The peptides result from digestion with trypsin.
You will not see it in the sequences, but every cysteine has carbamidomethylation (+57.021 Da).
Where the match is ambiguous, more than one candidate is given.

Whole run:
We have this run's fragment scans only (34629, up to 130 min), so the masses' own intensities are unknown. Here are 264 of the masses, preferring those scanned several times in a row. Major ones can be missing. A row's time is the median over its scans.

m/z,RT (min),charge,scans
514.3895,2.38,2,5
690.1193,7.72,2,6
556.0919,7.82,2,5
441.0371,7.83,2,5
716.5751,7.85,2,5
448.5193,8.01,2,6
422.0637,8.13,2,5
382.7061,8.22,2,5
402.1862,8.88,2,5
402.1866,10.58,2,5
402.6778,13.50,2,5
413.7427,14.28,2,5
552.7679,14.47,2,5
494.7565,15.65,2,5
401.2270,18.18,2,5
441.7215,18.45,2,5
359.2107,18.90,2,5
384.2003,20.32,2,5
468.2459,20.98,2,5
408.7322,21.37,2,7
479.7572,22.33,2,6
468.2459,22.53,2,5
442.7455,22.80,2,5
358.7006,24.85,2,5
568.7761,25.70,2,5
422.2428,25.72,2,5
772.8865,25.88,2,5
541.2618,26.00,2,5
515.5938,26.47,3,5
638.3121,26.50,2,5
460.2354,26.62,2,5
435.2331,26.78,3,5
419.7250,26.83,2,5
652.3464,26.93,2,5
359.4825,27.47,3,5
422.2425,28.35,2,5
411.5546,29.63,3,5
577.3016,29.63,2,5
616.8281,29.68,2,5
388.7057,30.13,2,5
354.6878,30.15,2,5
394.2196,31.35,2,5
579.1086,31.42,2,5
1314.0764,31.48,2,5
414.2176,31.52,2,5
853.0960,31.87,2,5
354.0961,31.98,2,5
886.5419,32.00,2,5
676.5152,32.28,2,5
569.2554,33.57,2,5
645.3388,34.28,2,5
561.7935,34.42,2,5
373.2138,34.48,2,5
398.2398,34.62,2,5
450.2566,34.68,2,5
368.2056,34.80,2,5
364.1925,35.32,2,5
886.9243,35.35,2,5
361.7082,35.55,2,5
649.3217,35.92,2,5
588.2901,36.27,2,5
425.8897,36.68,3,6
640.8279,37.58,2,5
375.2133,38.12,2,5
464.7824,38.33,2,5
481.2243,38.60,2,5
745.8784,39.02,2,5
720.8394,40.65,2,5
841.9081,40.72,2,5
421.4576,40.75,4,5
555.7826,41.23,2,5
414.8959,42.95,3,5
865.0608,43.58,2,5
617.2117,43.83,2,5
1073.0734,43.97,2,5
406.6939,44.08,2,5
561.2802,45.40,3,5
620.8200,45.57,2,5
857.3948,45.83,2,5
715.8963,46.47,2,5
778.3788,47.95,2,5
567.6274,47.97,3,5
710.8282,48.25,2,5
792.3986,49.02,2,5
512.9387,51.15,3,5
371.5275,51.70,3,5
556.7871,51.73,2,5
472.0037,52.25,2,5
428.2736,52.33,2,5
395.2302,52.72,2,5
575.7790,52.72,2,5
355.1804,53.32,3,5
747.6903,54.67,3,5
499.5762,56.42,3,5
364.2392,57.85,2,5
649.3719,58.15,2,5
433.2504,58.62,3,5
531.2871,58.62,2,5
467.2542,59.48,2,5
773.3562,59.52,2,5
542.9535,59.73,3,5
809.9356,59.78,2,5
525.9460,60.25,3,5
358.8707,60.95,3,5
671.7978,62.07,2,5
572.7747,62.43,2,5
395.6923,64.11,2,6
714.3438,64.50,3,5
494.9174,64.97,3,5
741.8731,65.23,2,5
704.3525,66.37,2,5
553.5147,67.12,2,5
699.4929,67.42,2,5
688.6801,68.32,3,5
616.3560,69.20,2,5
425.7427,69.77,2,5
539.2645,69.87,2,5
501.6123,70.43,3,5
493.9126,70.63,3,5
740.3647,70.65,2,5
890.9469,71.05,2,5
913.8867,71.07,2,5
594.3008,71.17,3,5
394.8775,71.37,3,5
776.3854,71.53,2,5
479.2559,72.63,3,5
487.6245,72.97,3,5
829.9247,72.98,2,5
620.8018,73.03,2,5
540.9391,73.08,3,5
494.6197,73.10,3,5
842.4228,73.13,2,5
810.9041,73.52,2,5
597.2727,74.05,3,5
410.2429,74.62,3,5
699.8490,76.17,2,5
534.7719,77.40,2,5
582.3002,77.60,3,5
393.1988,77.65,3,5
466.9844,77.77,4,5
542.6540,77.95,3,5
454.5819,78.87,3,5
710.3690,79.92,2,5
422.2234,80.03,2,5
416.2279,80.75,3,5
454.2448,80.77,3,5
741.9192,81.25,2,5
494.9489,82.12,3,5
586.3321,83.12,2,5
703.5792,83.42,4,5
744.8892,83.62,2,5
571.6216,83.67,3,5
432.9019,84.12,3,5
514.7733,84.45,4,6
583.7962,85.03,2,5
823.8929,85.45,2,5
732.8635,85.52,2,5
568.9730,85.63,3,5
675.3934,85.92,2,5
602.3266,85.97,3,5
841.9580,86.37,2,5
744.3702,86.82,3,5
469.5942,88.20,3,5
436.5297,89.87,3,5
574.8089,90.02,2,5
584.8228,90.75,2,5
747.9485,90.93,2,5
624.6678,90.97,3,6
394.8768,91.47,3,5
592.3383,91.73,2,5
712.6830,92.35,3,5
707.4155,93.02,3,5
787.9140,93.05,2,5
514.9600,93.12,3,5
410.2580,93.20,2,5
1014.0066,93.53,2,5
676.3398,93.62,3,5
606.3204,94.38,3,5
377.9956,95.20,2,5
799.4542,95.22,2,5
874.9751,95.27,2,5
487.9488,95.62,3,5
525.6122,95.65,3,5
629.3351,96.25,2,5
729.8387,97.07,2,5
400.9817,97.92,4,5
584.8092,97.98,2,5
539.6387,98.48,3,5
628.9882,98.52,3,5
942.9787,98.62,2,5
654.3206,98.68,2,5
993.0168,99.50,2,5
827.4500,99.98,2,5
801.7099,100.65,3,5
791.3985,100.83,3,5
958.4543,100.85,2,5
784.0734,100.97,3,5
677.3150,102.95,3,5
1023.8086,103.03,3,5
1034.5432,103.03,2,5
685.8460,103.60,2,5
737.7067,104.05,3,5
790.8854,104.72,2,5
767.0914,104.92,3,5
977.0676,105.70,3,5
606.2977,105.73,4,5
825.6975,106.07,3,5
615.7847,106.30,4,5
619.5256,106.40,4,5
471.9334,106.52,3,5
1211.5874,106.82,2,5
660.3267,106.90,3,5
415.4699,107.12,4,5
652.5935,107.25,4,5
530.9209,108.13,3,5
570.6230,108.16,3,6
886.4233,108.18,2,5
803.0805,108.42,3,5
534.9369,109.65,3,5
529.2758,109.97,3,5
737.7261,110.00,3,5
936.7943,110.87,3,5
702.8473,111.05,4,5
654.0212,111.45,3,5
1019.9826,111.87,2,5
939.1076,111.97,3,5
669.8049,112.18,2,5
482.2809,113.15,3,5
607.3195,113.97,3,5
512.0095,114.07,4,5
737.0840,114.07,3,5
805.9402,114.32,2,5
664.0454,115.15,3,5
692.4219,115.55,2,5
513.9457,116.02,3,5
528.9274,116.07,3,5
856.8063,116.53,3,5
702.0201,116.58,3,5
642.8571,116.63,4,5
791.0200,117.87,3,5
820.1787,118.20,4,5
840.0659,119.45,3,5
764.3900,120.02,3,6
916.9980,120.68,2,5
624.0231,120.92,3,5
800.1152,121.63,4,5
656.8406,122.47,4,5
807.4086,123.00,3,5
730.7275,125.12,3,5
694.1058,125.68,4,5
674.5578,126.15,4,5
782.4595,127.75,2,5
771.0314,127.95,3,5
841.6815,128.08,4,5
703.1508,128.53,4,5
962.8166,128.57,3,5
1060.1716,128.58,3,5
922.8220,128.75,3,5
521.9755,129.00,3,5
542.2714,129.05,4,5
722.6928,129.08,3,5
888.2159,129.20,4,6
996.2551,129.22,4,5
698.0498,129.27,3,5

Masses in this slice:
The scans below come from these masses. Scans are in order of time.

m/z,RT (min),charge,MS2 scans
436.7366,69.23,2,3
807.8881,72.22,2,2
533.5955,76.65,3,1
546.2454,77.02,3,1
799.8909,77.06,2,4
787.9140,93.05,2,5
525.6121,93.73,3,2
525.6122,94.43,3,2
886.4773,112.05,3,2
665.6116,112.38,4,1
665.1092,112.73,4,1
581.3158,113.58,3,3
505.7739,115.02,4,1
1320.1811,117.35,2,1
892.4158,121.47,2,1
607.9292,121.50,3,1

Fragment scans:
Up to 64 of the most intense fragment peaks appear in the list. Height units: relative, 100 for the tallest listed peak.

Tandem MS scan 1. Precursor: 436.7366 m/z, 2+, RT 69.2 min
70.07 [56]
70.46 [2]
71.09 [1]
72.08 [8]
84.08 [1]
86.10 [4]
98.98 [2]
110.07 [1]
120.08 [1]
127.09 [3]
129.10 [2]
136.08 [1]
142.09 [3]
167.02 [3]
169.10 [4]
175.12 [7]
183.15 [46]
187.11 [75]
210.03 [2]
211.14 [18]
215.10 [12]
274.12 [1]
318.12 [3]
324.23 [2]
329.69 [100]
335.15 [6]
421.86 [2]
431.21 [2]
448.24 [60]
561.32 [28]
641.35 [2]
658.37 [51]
Fragment matches:
175.12,y1
335.15,y2
448.24,y3
561.32,y4
658.37,y5
329.69,y5++
215.10,b2
318.12,y2-NH3
431.21,y3-NH3
641.35,y5-NH3
187.11,a2
183.15,int PI-CO
211.14,int PI
274.12,int LC
324.23,int PIL
70.07,Imm-P
72.08,Imm-V
86.10,Imm-L/I
Interpretation: DVPILCR, very strong, 99%

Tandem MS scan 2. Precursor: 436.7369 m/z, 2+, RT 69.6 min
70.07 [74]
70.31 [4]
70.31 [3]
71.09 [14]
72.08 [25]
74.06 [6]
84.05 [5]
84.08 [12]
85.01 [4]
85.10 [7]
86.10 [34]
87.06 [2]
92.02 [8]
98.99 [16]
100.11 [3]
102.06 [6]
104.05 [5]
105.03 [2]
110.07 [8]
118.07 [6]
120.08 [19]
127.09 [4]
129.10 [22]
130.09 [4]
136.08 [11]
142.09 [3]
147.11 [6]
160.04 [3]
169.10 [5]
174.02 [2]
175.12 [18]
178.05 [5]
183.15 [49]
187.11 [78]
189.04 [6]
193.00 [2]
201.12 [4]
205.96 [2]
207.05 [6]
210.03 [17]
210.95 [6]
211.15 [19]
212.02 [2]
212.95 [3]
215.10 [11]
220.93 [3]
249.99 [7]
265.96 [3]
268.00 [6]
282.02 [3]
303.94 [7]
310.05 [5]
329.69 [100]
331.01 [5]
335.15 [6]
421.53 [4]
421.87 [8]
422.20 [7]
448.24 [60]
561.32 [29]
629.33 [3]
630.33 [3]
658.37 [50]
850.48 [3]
The same precursor as scan 1 and at about the same time. Shared peaks include scan 1's b2, y1, y2, y3, y4, y5 and y5++.
Fragment matches:
175.12,y1
335.15,y2
448.24,y3
561.32,y4
658.37,y5
329.69,y5++
215.10,b2
187.11,a2
183.15,int PI-CO
211.15,int PI
70.07,Imm-P
72.08,Imm-V
86.10,Imm-L/I
Interpretation: DVPILCR, very strong, 98%

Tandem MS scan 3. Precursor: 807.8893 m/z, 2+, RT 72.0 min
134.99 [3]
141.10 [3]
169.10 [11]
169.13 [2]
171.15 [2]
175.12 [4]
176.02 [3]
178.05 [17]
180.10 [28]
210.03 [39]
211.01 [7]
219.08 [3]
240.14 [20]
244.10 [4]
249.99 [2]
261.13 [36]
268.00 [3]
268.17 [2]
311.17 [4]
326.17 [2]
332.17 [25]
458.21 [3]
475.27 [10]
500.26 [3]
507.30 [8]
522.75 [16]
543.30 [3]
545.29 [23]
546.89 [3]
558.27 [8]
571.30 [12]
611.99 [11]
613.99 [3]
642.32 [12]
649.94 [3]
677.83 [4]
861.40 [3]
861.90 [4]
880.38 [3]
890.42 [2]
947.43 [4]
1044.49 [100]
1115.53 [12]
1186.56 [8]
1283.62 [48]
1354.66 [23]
Fragment matches:
175.12,y1
475.27,y4
890.42,y8
947.43,y9
1044.49,y10
522.75,y10++
1115.53,y11
558.27,y11++
1186.56,y12
1283.62,y13
642.32,y13++
1354.66,y14
677.83,y14++
261.13,b2
332.17,b3
500.26,b5
571.30,b6
268.17,b3-CH4SO
507.30,b6-CH4SO
543.30,a6
141.10,int AP-CO
169.10,int AP
219.08,int M(ox)A
240.14,int APA
311.17,int APAA
Interpretation: IM(ox)APAAPGGGWDQTAR, very strong, 99%

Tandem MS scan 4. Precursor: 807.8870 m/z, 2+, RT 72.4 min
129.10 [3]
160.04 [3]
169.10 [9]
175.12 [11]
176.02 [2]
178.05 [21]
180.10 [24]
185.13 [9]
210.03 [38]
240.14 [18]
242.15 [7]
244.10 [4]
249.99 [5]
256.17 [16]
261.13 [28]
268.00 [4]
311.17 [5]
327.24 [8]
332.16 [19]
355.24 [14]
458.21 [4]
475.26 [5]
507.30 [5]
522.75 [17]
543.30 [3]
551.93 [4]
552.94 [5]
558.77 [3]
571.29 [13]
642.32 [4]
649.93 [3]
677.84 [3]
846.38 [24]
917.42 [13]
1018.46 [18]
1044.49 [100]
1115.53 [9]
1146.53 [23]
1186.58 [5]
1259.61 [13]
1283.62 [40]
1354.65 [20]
The same precursor as scan 3 and at about the same time. Shared peaks include that scan's y4, y10, y10++, y11, y13, y13++, y14 and y14++.
Fragment matches:
175.12,y1
475.26,y4
1044.49,y10
522.75,y10++
1115.53,y11
1283.62,y13
642.32,y13++
1354.65,y14
677.84,y14++
261.13,b2
332.16,b3
571.29,b6
507.30,b6-CH4SO
543.30,a6
169.10,int AP
240.14,int APA
311.17,int APAA
Interpretation: IM(ox)APAAPGGGWDQTAR, strong, 90%

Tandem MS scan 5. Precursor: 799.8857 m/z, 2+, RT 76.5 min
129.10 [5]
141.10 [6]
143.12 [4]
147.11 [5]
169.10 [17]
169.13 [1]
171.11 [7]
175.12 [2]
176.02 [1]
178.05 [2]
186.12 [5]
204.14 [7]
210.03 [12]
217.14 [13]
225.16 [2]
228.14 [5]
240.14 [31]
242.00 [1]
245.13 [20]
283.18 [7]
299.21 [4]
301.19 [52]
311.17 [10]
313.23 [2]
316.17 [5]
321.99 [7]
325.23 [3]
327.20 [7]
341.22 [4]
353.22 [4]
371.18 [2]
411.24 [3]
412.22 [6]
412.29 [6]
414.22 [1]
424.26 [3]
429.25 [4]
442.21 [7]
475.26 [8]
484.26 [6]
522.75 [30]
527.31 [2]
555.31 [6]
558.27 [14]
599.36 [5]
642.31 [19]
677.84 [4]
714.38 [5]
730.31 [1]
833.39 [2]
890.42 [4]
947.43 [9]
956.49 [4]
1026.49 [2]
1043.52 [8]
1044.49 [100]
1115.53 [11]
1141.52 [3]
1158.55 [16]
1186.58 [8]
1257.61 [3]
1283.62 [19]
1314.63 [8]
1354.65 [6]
Relative to scan 4, the neutral mass is about 16.00 Da lighter. Shared peaks include that scan's y4, y10, y10++, y11, y13, y13++, y14 and y14++. Moved by the same mass: scan 4's b2 to 245.13, b6 to 555.31.
Fragment matches:
175.12,y1
475.26,y4
833.39,y7
890.42,y8
947.43,y9
1044.49,y10
522.75,y10++
1115.53,y11
558.27,y11++
1186.58,y12
1283.62,y13
642.31,y13++
1354.65,y14
677.84,y14++
245.13,b2
316.17,b3
484.26,b5
555.31,b6
1026.49,y10-H2O
217.14,a2
141.10,int AP-CO
169.10,int AP
240.14,int APA
311.17,int APAA
371.18,int MAPA
Interpretation: IMAPAAPGGGWDQTAR, strong, 90%

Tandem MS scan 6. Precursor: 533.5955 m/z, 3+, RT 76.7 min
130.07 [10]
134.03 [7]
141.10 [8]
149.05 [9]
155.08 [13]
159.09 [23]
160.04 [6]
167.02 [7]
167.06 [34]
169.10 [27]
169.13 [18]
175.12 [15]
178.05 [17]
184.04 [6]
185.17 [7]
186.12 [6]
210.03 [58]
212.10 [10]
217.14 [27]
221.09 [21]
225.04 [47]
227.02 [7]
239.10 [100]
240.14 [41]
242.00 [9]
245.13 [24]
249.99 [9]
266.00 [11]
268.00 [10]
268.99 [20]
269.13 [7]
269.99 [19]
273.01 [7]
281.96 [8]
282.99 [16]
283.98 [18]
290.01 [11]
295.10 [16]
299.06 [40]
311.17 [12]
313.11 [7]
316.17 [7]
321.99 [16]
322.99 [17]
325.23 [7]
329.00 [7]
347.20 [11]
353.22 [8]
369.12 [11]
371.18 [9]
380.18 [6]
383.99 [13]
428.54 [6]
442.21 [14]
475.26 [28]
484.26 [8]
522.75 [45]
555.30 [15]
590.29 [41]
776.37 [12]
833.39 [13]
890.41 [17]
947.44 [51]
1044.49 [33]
Same neutral mass as scan 5, in a different charge state and at about the same time. The peaks in common include scan 5's b6, y1, y4, y7, y8, y9, y10 and y10++.
Fragment matches:
175.12,y1
347.20,y3
475.26,y4
590.29,y5
776.37,y6
833.39,y7
890.41,y8
947.44,y9
1044.49,y10
522.75,y10++
245.13,b2
316.17,b3
484.26,b5
555.30,b6
380.18,y6-NH3++
217.14,a2
212.10,int PGG
240.14,int APA
269.13,int PGGG
311.17,int APAA
371.18,int MAPA
159.09,Imm-W
Interpretation: IMAPAAPGGGWDQTAR, very strong, 99%

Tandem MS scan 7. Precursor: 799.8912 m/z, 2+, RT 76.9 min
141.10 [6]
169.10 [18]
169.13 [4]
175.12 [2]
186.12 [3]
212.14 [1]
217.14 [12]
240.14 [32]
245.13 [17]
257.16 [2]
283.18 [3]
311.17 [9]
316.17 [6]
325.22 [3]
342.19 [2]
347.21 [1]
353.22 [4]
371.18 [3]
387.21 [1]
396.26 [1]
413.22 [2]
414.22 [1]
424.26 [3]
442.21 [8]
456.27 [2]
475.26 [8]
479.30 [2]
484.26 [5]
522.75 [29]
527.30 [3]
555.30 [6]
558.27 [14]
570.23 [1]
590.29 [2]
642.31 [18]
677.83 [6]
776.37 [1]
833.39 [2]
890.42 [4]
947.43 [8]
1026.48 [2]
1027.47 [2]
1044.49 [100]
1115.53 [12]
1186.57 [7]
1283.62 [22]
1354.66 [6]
Same neutral mass as scan 6, at another charge and at about the same time. The peaks in common include scan 6's y4, y5, y6, y7, y8, y9, y10 and y10++.
Fragment matches:
175.12,y1
347.21,y3
475.26,y4
590.29,y5
776.37,y6
833.39,y7
890.42,y8
947.43,y9
1044.49,y10
522.75,y10++
1115.53,y11
558.27,y11++
1186.57,y12
1283.62,y13
642.31,y13++
1354.66,y14
677.83,y14++
245.13,b2
316.17,b3
413.22,b4
484.26,b5
555.30,b6
1026.48,y10-H2O
1027.47,y10-NH3
217.14,a2
456.27,a5
527.30,a6
141.10,int AP-CO
169.10,int AP
240.14,int APA
311.17,int APAA
371.18,int MAPA
570.23,int PGGGWD
Interpretation: IMAPAAPGGGWDQTAR, very strong, 99%

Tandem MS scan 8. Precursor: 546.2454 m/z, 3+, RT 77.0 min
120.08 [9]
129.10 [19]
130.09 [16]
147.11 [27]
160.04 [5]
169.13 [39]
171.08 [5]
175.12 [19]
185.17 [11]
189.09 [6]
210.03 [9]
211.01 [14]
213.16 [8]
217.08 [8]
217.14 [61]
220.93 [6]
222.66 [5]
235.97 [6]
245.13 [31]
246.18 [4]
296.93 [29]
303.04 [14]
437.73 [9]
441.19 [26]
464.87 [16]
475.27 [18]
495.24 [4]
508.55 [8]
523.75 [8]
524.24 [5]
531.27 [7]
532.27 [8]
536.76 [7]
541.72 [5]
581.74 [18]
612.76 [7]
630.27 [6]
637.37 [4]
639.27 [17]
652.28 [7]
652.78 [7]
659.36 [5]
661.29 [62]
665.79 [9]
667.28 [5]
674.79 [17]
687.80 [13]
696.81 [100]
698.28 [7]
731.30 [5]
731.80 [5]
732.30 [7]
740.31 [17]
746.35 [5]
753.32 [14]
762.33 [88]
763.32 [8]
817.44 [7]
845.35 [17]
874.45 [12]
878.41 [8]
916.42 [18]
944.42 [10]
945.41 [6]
Fragment matches:
175.12,y1
475.27,y4
541.72,y10++
612.76,y12++
661.29,y13++
441.19,y13+++
696.81,y14++
464.87,y14+++
762.33,y15++
508.55,y15+++
245.13,b2
652.28,y13-H2O++
687.80,y14-H2O++
753.32,y15-H2O++
217.14,a2
652.78,y13-H2O++ 13C
Interpretation: IMAPAAPGGGWDQTAR with a calcium ion in place of two protons (+37.947 Da); the site is not settled, weak, 40%

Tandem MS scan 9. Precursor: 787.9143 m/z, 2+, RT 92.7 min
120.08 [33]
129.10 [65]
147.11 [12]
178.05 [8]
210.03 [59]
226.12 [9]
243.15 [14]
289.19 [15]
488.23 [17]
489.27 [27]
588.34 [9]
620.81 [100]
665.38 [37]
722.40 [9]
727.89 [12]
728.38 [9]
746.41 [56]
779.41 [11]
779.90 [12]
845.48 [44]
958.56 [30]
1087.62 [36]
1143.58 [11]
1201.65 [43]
Fragment matches:
147.11,y1
289.19,y3
489.27,y5
588.34,y6
746.41,y8
845.48,y9
958.56,y10
1087.62,y11
1201.65,y12
665.38,y13++
722.40,y14++
488.23,b4
129.10,y1-H2O
779.41,p-NH3++
243.15,int NK
779.90,p-NH3++ 13C
Interpretation: MNKNELVSAVAEAAK, very strong, 99%

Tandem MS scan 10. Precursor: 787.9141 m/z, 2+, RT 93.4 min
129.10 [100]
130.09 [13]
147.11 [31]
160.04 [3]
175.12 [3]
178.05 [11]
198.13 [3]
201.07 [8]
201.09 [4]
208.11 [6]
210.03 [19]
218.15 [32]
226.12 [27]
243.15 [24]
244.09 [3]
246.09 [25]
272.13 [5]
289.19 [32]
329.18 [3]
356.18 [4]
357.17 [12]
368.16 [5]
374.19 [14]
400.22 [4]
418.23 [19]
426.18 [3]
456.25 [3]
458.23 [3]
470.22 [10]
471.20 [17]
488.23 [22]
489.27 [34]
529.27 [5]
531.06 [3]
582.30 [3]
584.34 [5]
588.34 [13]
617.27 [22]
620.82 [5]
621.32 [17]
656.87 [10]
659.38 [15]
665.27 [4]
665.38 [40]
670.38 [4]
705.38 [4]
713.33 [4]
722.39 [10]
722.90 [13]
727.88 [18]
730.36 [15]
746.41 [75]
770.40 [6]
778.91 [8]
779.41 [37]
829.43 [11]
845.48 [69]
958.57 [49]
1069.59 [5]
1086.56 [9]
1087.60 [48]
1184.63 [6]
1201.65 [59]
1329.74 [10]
Same precursor as scan 9. Recurring here: scan 9's y6, y8, y9, y10, y11, y12, y13++ and y14++.
Fragment matches:
147.11,y1
218.15,y2
289.19,y3
418.23,y4
489.27,y5
588.34,y6
659.38,y7
746.41,y8
845.48,y9
958.57,y10
1087.60,y11
1201.65,y12
1329.74,y13
665.38,y13++
722.39,y14++
246.09,b2
374.19,b3
488.23,b4
617.27,b5
730.36,b6
829.43,b7
1086.56,b10
129.10,y1-H2O
130.09,y1-NH3
400.22,y4-H2O
1069.59,y11-H2O
1184.63,y12-NH3
656.87,y13-NH3++
356.18,b3-H2O
470.22,b4-H2O
471.20,b4-NH3
713.33,b6-NH3
778.91,p-H2O++
779.41,p-NH3++
201.09,int AE
243.15,int NK
244.09,int NE
272.13,int AEA
329.18,int SAVA
722.90,y14++ 13C
Interpretation: MNKNELVSAVAEAAK, very strong, 99%

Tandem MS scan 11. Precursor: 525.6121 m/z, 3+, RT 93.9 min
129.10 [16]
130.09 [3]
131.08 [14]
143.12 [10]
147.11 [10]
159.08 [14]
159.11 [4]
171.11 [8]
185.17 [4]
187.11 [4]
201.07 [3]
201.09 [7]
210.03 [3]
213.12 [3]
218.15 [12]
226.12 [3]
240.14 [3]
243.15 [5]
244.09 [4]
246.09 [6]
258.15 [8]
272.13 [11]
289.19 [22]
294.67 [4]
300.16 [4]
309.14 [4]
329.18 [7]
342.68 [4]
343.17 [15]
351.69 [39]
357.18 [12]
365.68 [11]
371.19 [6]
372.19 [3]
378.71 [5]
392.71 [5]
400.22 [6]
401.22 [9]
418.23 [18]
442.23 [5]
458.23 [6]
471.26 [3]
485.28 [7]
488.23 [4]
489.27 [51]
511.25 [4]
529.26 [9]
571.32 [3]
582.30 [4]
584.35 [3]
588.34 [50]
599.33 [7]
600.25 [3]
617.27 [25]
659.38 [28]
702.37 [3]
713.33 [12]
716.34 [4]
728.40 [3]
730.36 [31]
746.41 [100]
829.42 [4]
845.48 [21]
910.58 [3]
Same neutral mass as scan 9, in a different charge state. The peaks in common include that scan's b4, y1, y3, y5, y6, y8 and y9.
Fragment matches:
147.11,y1
218.15,y2
289.19,y3
418.23,y4
489.27,y5
588.34,y6
294.67,y6++
659.38,y7
746.41,y8
845.48,y9
401.22,y12+++
246.09,b2
488.23,b4
617.27,b5
309.14,b5++
730.36,b6
365.68,b6++
829.42,b7
129.10,y1-H2O
130.09,y1-NH3
400.22,y4-H2O
471.26,y5-H2O
728.40,y8-H2O
600.25,b5-NH3
713.33,b6-NH3
702.37,a6
131.08,int SA-CO
143.12,int AV-CO
159.08,int SA
159.11,int VS-CO
171.11,int AV
187.11,int VS
201.09,int AE
240.14,int VSA-H2O
243.15,int NK
244.09,int NE
258.15,int VSA
272.13,int AEA
300.16,int VAE
329.18,int SAVA
357.18,int NEL
371.19,int AVAE
372.19,int KNE
485.28,int KNEL
Interpretation: MNKNELVSAVAEAAK, very strong, 99%

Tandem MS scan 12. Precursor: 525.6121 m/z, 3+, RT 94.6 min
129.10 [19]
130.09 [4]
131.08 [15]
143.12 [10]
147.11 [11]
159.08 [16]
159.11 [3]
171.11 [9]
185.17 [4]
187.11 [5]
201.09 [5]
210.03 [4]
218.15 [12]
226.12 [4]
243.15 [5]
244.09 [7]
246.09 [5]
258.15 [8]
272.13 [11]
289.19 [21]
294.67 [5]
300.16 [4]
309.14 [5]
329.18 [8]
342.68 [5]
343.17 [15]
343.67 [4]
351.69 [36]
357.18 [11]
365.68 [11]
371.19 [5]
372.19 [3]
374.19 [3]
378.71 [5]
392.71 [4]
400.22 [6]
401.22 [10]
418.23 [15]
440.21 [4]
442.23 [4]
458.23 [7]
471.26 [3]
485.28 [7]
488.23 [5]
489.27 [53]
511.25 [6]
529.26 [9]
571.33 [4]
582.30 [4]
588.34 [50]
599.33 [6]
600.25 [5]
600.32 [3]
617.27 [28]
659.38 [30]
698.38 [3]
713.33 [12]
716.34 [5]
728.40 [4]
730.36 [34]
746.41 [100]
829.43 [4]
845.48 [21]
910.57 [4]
Same precursor as scan 11. The peaks in common include that scan's y4, y5, y6, y6++, y7, y8, y9 and y12+++.
Fragment matches:
147.11,y1
218.15,y2
289.19,y3
418.23,y4
489.27,y5
588.34,y6
294.67,y6++
659.38,y7
746.41,y8
845.48,y9
401.22,y12+++
246.09,b2
374.19,b3
488.23,b4
617.27,b5
309.14,b5++
730.36,b6
365.68,b6++
829.43,b7
129.10,y1-H2O
130.09,y1-NH3
400.22,y4-H2O
471.26,y5-H2O
728.40,y8-H2O
600.25,b5-NH3
713.33,b6-NH3
131.08,int SA-CO
143.12,int AV-CO
159.08,int SA
159.11,int VS-CO
171.11,int AV
187.11,int VS
201.09,int AE
243.15,int NK
244.09,int NE
258.15,int VSA
272.13,int AEA
329.18,int SAVA
357.18,int NEL
371.19,int AVAE
372.19,int KNE
485.28,int KNEL
Interpretation: MNKNELVSAVAEAAK, very strong, 99%

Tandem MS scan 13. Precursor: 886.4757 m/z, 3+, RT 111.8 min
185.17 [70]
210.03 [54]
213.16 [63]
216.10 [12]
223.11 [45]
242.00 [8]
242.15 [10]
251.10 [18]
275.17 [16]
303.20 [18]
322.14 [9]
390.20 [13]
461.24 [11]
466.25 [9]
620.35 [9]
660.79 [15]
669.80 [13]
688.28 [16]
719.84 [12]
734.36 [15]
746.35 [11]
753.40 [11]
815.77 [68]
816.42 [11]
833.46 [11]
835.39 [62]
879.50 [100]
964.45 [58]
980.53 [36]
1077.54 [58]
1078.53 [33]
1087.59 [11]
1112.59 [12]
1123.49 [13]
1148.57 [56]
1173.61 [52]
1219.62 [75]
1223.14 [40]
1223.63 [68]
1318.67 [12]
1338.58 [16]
Fragment matches:
303.20,y3
879.50,y17++
980.53,y19++
1087.59,y21++
1173.61,y23++
1223.14,y24++
815.77,y24+++
213.16,b2
185.17,a2
1223.63,y24++ 13C
Interpretation: LVVGDDVSDPKQGISVANKFVADGVK, weak, 60%
Probable co-eluting peptide: SYAGKIDGDSESQVAAIETCIADGAK (3+, m/z 886.08): b2 251.10, y3 275.17, b3 322.14, y4 390.20, y5 461.24, b6 620.35, y9 964.45, b11 1123.49, y11 1148.57, y13 1318.67

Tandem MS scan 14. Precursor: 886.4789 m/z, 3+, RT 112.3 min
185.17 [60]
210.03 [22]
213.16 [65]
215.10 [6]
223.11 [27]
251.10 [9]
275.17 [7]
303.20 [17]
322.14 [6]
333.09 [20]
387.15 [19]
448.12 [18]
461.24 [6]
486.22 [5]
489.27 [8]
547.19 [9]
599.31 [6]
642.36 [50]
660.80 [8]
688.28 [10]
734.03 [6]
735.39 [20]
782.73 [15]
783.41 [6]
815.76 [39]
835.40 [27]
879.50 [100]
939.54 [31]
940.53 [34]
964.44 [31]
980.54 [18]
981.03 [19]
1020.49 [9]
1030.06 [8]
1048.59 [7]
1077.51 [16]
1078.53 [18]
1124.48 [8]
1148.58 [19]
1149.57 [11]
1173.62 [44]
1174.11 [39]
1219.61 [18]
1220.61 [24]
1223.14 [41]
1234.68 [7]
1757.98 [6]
Fragment matches:
303.20,y3
489.27,y5
1048.59,y10
1234.68,y12
1757.98,y17
879.50,y17++
980.54,y19++
1030.06,y20++
1173.62,y23++
782.73,y23+++
1223.14,y24++
815.76,y24+++
213.16,b2
599.31,b6
185.17,a2
387.15,int VGDD
Interpretation: LVVGDDVSDPKQGISVANKFVADGVK, strong, 90%
Probable co-eluting peptide: SYAGKIDGDSESQVAAIETCIADGAK (3+, m/z 886.08): b2 251.10, y3 275.17, b3 322.14, y5 461.24, y8 835.40, y9 964.44, y12 1219.61

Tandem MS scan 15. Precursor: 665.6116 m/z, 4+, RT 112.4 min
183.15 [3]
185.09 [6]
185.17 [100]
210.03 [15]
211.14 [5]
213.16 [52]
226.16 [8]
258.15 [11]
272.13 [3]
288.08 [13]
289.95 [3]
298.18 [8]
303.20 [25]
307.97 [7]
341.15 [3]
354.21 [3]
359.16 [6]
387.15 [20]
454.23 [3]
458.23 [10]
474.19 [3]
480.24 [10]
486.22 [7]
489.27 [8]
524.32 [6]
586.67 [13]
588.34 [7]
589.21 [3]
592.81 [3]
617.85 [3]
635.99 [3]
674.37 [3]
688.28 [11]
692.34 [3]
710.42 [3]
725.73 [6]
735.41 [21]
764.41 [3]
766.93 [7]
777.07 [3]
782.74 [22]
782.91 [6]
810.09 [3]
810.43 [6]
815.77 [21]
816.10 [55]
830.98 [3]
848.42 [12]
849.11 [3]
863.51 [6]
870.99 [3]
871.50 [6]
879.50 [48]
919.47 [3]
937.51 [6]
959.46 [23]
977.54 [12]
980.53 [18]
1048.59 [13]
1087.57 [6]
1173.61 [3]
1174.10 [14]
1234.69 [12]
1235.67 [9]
Fragment matches:
303.20,y3
489.27,y5
588.34,y6
735.41,y7
863.51,y8
977.54,y9
1048.59,y10
1234.69,y12
617.85,y12++
766.93,y15++
830.98,y16++
879.50,y17++
586.67,y17+++
980.53,y19++
1087.57,y21++
1173.61,y23++
782.74,y23+++
815.77,y24+++
213.16,b2
870.99,y17-NH3++
185.17,a2
226.16,int PK
258.15,int GIS
272.13,int VGD
288.08,int GDD
354.21,int PKQ
387.15,int VGDD
524.32,int PKQGI
816.10,y24+++ 13C
871.50,y17-NH3++ 13C
Interpretation: LVVGDDVSDPKQGISVANKFVADGVK isolated at M+2, very strong, 99%

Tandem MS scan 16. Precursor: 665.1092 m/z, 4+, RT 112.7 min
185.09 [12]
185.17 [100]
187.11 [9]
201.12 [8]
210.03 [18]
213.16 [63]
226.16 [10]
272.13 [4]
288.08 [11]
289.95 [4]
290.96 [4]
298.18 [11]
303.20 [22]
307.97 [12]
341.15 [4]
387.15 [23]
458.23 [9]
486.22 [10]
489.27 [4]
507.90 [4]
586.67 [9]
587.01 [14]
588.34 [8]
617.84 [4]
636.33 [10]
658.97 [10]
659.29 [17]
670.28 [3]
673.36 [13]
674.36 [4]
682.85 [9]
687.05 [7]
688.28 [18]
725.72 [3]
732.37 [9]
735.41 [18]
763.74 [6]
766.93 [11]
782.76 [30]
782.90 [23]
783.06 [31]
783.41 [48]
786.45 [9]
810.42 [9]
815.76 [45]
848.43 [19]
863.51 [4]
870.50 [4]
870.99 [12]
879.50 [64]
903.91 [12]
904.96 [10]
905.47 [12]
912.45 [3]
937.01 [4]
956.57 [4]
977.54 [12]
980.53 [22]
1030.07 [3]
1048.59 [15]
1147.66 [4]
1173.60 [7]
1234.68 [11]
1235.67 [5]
Same neutral mass as scan 14, in a different charge state and at about the same time. The peaks in common include scan 14's y3, y5, y10, y12, y17++, y19++, y20++ and y24+++.
Fragment matches:
303.20,y3
489.27,y5
588.34,y6
735.41,y7
863.51,y8
977.54,y9
1048.59,y10
1147.66,y11
1234.68,y12
617.84,y12++
766.93,y15++
879.50,y17++
586.67,y17+++
937.01,y18++
980.53,y19++
1030.07,y20++
687.05,y20+++
763.74,y22+++
1173.60,y23++
815.76,y24+++
213.16,b2
870.50,y17-H2O++
870.99,y17-NH3++
185.17,a2
187.11,int VS
201.12,int IS
226.16,int PK
272.13,int VGD
288.08,int GDD
387.15,int VGDD
587.01,y17+++ 13C
Interpretation: LVVGDDVSDPKQGISVANKFVADGVK, very strong, 99%

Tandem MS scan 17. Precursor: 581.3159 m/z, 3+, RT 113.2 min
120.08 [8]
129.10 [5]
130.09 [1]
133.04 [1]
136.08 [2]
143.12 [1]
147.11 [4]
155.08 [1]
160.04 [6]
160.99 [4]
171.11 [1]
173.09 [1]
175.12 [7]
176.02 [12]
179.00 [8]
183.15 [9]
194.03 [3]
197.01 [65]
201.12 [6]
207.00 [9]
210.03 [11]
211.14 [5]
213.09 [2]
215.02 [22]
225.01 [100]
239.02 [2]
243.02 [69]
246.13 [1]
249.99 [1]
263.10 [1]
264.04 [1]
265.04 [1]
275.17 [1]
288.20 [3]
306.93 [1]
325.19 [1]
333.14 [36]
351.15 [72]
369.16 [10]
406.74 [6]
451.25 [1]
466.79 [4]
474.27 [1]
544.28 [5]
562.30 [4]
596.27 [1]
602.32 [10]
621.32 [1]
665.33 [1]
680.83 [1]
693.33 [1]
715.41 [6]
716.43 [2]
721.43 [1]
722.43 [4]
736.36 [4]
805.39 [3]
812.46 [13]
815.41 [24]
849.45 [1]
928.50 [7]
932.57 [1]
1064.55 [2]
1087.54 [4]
Fragment matches:
175.12,y1
288.20,y2
602.32,y5
715.41,y6
812.46,y7
406.74,y7++
815.41,b7
928.50,b8
120.08,Imm-F
Interpretation: ALRDFPDLPLNEAIR isolated at M+2, moderate, 65%

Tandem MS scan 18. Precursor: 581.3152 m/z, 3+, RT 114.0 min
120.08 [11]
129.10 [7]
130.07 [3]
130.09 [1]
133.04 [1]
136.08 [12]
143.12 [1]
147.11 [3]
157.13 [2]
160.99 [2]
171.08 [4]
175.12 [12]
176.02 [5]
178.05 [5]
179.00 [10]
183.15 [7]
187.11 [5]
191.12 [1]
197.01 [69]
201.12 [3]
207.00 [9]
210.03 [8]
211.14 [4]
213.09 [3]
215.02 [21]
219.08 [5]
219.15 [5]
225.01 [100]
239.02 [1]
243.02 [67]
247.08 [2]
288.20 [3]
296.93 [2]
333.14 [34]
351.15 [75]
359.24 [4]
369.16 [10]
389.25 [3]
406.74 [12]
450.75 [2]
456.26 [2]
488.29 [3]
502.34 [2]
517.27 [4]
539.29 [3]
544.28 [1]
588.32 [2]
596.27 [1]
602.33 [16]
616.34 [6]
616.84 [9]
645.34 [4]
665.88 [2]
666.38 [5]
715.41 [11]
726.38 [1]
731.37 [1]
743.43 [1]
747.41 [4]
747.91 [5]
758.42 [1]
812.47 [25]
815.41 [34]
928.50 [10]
Fragment matches:
175.12,y1
288.20,y2
359.24,y3
488.29,y4
602.33,y5
715.41,y6
812.47,y7
406.74,y7++
456.26,b4
815.41,b7
928.50,b8
157.13,a2
120.08,Imm-F
Interpretation: ALRDFPDLPLNEAIR isolated at M+2, strong, 90%

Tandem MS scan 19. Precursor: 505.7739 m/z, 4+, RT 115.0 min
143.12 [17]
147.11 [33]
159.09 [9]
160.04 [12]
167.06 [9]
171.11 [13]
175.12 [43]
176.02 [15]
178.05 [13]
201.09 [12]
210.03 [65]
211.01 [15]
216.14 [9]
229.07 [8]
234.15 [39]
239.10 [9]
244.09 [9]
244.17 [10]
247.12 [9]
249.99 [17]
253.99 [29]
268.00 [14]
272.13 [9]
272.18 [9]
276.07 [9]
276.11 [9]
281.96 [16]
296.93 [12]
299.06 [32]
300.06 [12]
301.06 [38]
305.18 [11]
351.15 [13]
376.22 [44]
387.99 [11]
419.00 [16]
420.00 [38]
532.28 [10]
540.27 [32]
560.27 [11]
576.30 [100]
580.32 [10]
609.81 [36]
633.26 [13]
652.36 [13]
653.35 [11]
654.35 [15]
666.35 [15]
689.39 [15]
Fragment matches:
147.11,y1
234.15,y2
305.18,y3
376.22,y4
576.30,y6
689.39,y7
171.11,b2
609.81,b11++
666.35,b12++
216.14,y2-H2O
143.12,a2
272.13,int AEA
Interpretation: LGGYKNDKVDQLLAEAASK, strong, 90%

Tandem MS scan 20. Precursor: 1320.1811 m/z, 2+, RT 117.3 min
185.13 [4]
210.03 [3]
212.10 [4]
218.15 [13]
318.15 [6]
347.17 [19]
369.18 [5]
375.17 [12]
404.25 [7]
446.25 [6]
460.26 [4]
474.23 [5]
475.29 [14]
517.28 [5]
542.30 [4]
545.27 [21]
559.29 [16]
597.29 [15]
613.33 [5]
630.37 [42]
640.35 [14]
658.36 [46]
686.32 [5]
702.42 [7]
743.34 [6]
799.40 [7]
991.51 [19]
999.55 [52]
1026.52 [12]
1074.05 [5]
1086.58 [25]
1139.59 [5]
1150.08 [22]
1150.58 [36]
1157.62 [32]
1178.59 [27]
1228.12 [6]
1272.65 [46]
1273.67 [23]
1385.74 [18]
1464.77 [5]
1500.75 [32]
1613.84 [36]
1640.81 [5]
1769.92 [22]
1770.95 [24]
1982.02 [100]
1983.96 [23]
Fragment matches:
218.15,y2
404.25,y4
475.29,y5
702.42,y7
999.55,y10
1086.58,y11
1157.62,y12
1272.65,y13
1385.74,y14
1500.75,y15
1613.84,y16
1769.92,y18
1982.02,y20
991.51,y20++
1150.08,y23++
1178.59,y24++
1228.12,y25++
185.13,b2
658.36,b7
1026.52,b11
1139.59,b12
1640.81,b17
640.35,b7-H2O
630.37,a7
212.10,int GPG
318.15,int PGY
375.17,int GPGY
597.29,int PDGVID
1150.58,y23++ 13C
Interpretation: IAVGPGYPDGVIDIDASPAENIASVAK, very strong, 99%

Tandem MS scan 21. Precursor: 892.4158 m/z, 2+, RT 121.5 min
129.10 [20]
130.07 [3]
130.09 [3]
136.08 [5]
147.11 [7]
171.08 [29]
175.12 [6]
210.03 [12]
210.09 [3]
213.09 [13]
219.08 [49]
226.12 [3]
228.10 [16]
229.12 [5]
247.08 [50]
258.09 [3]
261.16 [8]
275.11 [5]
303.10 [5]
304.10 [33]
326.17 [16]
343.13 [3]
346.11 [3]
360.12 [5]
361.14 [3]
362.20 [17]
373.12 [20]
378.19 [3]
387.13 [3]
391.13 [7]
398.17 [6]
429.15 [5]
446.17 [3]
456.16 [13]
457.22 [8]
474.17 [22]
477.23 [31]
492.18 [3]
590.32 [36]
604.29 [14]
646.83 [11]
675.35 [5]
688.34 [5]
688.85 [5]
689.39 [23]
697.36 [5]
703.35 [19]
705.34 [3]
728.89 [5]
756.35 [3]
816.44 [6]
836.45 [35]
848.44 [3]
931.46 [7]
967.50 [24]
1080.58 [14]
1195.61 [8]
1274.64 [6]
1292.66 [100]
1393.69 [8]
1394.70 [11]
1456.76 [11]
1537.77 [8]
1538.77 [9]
Fragment matches:
147.11,y1
261.16,y2
362.20,y3
477.23,y4
590.32,y5
689.39,y6
836.45,y7
967.50,y8
1080.58,y9
1195.61,y10
1292.66,y11
646.83,y11++
697.36,y12++
1537.77,y14
247.08,b2
304.10,b3
391.13,b4
492.18,b5
129.10,y1-H2O
130.09,y1-NH3
1274.64,y11-H2O
688.34,y12-H2O++
688.85,y12-NH3++
373.12,b4-H2O
474.17,b5-H2O
219.08,a2
213.09,int PD
229.12,int DL
326.17,int PDL
378.19,int MFV
457.22,int PDLM
604.29,int PDLMF
703.35,int PDLMFV
1538.77,y14 13C
Interpretation: DMGSTPDLMFVIDTNK, very strong, 99%

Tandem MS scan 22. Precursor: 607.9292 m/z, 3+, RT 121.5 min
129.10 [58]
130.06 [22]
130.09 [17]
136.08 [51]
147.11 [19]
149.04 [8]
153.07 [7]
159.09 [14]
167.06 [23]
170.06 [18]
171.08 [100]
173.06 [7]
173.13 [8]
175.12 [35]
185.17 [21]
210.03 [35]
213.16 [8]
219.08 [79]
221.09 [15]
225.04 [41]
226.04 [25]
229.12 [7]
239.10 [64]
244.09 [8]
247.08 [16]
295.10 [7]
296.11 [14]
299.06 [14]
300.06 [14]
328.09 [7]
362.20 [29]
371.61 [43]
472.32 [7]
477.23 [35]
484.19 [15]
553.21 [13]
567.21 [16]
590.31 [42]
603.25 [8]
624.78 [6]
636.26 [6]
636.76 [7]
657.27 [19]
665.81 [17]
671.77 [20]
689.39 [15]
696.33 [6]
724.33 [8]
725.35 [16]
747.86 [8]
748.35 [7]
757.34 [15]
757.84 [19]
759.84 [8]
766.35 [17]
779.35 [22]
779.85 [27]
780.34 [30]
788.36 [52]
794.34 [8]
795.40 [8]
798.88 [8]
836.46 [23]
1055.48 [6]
Against scan 21, the neutral mass is about 37.95 Da heavier. The peaks in common include that scan's b2, y1, y3, y4, y5, y6 and y7. Shifted by that mass, divided by the ion's charge: scan 21's y11++ to 665.81.
Fragment matches:
147.11,y1
362.20,y3
477.23,y4
590.31,y5
689.39,y6
836.46,y7
665.81,y11++
759.84,y13++
788.36,y14++
247.08,b2
129.10,y1-H2O
130.09,y1-NH3
779.35,y14-H2O++
779.85,y14-NH3++
219.08,a2
780.34,y14-NH3++ 13C
Interpretation: DMGSTPDLMFVIDTNK, carrying a calcium ion in place of two protons (+37.947 Da) at an undetermined site, strong, 90%

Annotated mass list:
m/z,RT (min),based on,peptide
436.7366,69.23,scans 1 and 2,DVPILCR
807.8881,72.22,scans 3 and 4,IM(ox)APAAPGGGWDQTAR
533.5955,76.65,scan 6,IMAPAAPGGGWDQTAR
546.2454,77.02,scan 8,"IMAPAAPGGGWDQTAR, carrying a calcium ion in place of two protons (+37.947 Da) at an undetermined site (only a guess)"
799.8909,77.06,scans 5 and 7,IMAPAAPGGGWDQTAR
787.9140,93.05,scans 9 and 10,MNKNELVSAVAEAAK
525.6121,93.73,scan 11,MNKNELVSAVAEAAK
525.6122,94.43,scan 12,MNKNELVSAVAEAAK
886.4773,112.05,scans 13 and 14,LVVGDDVSDPKQGISVANKFVADGVK
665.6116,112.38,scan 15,LVVGDDVSDPKQGISVANKFVADGVK isolated at M+2
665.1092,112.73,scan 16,LVVGDDVSDPKQGISVANKFVADGVK
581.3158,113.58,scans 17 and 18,ALRDFPDLPLNEAIR isolated at M+2
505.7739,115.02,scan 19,LGGYKNDKVDQLLAEAASK
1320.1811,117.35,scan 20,IAVGPGYPDGVIDIDASPAENIASVAK
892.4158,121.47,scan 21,DMGSTPDLMFVIDTNK
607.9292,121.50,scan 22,"DMGSTPDLMFVIDTNK, carrying a calcium ion in place of two protons (+37.947 Da) at an undetermined site"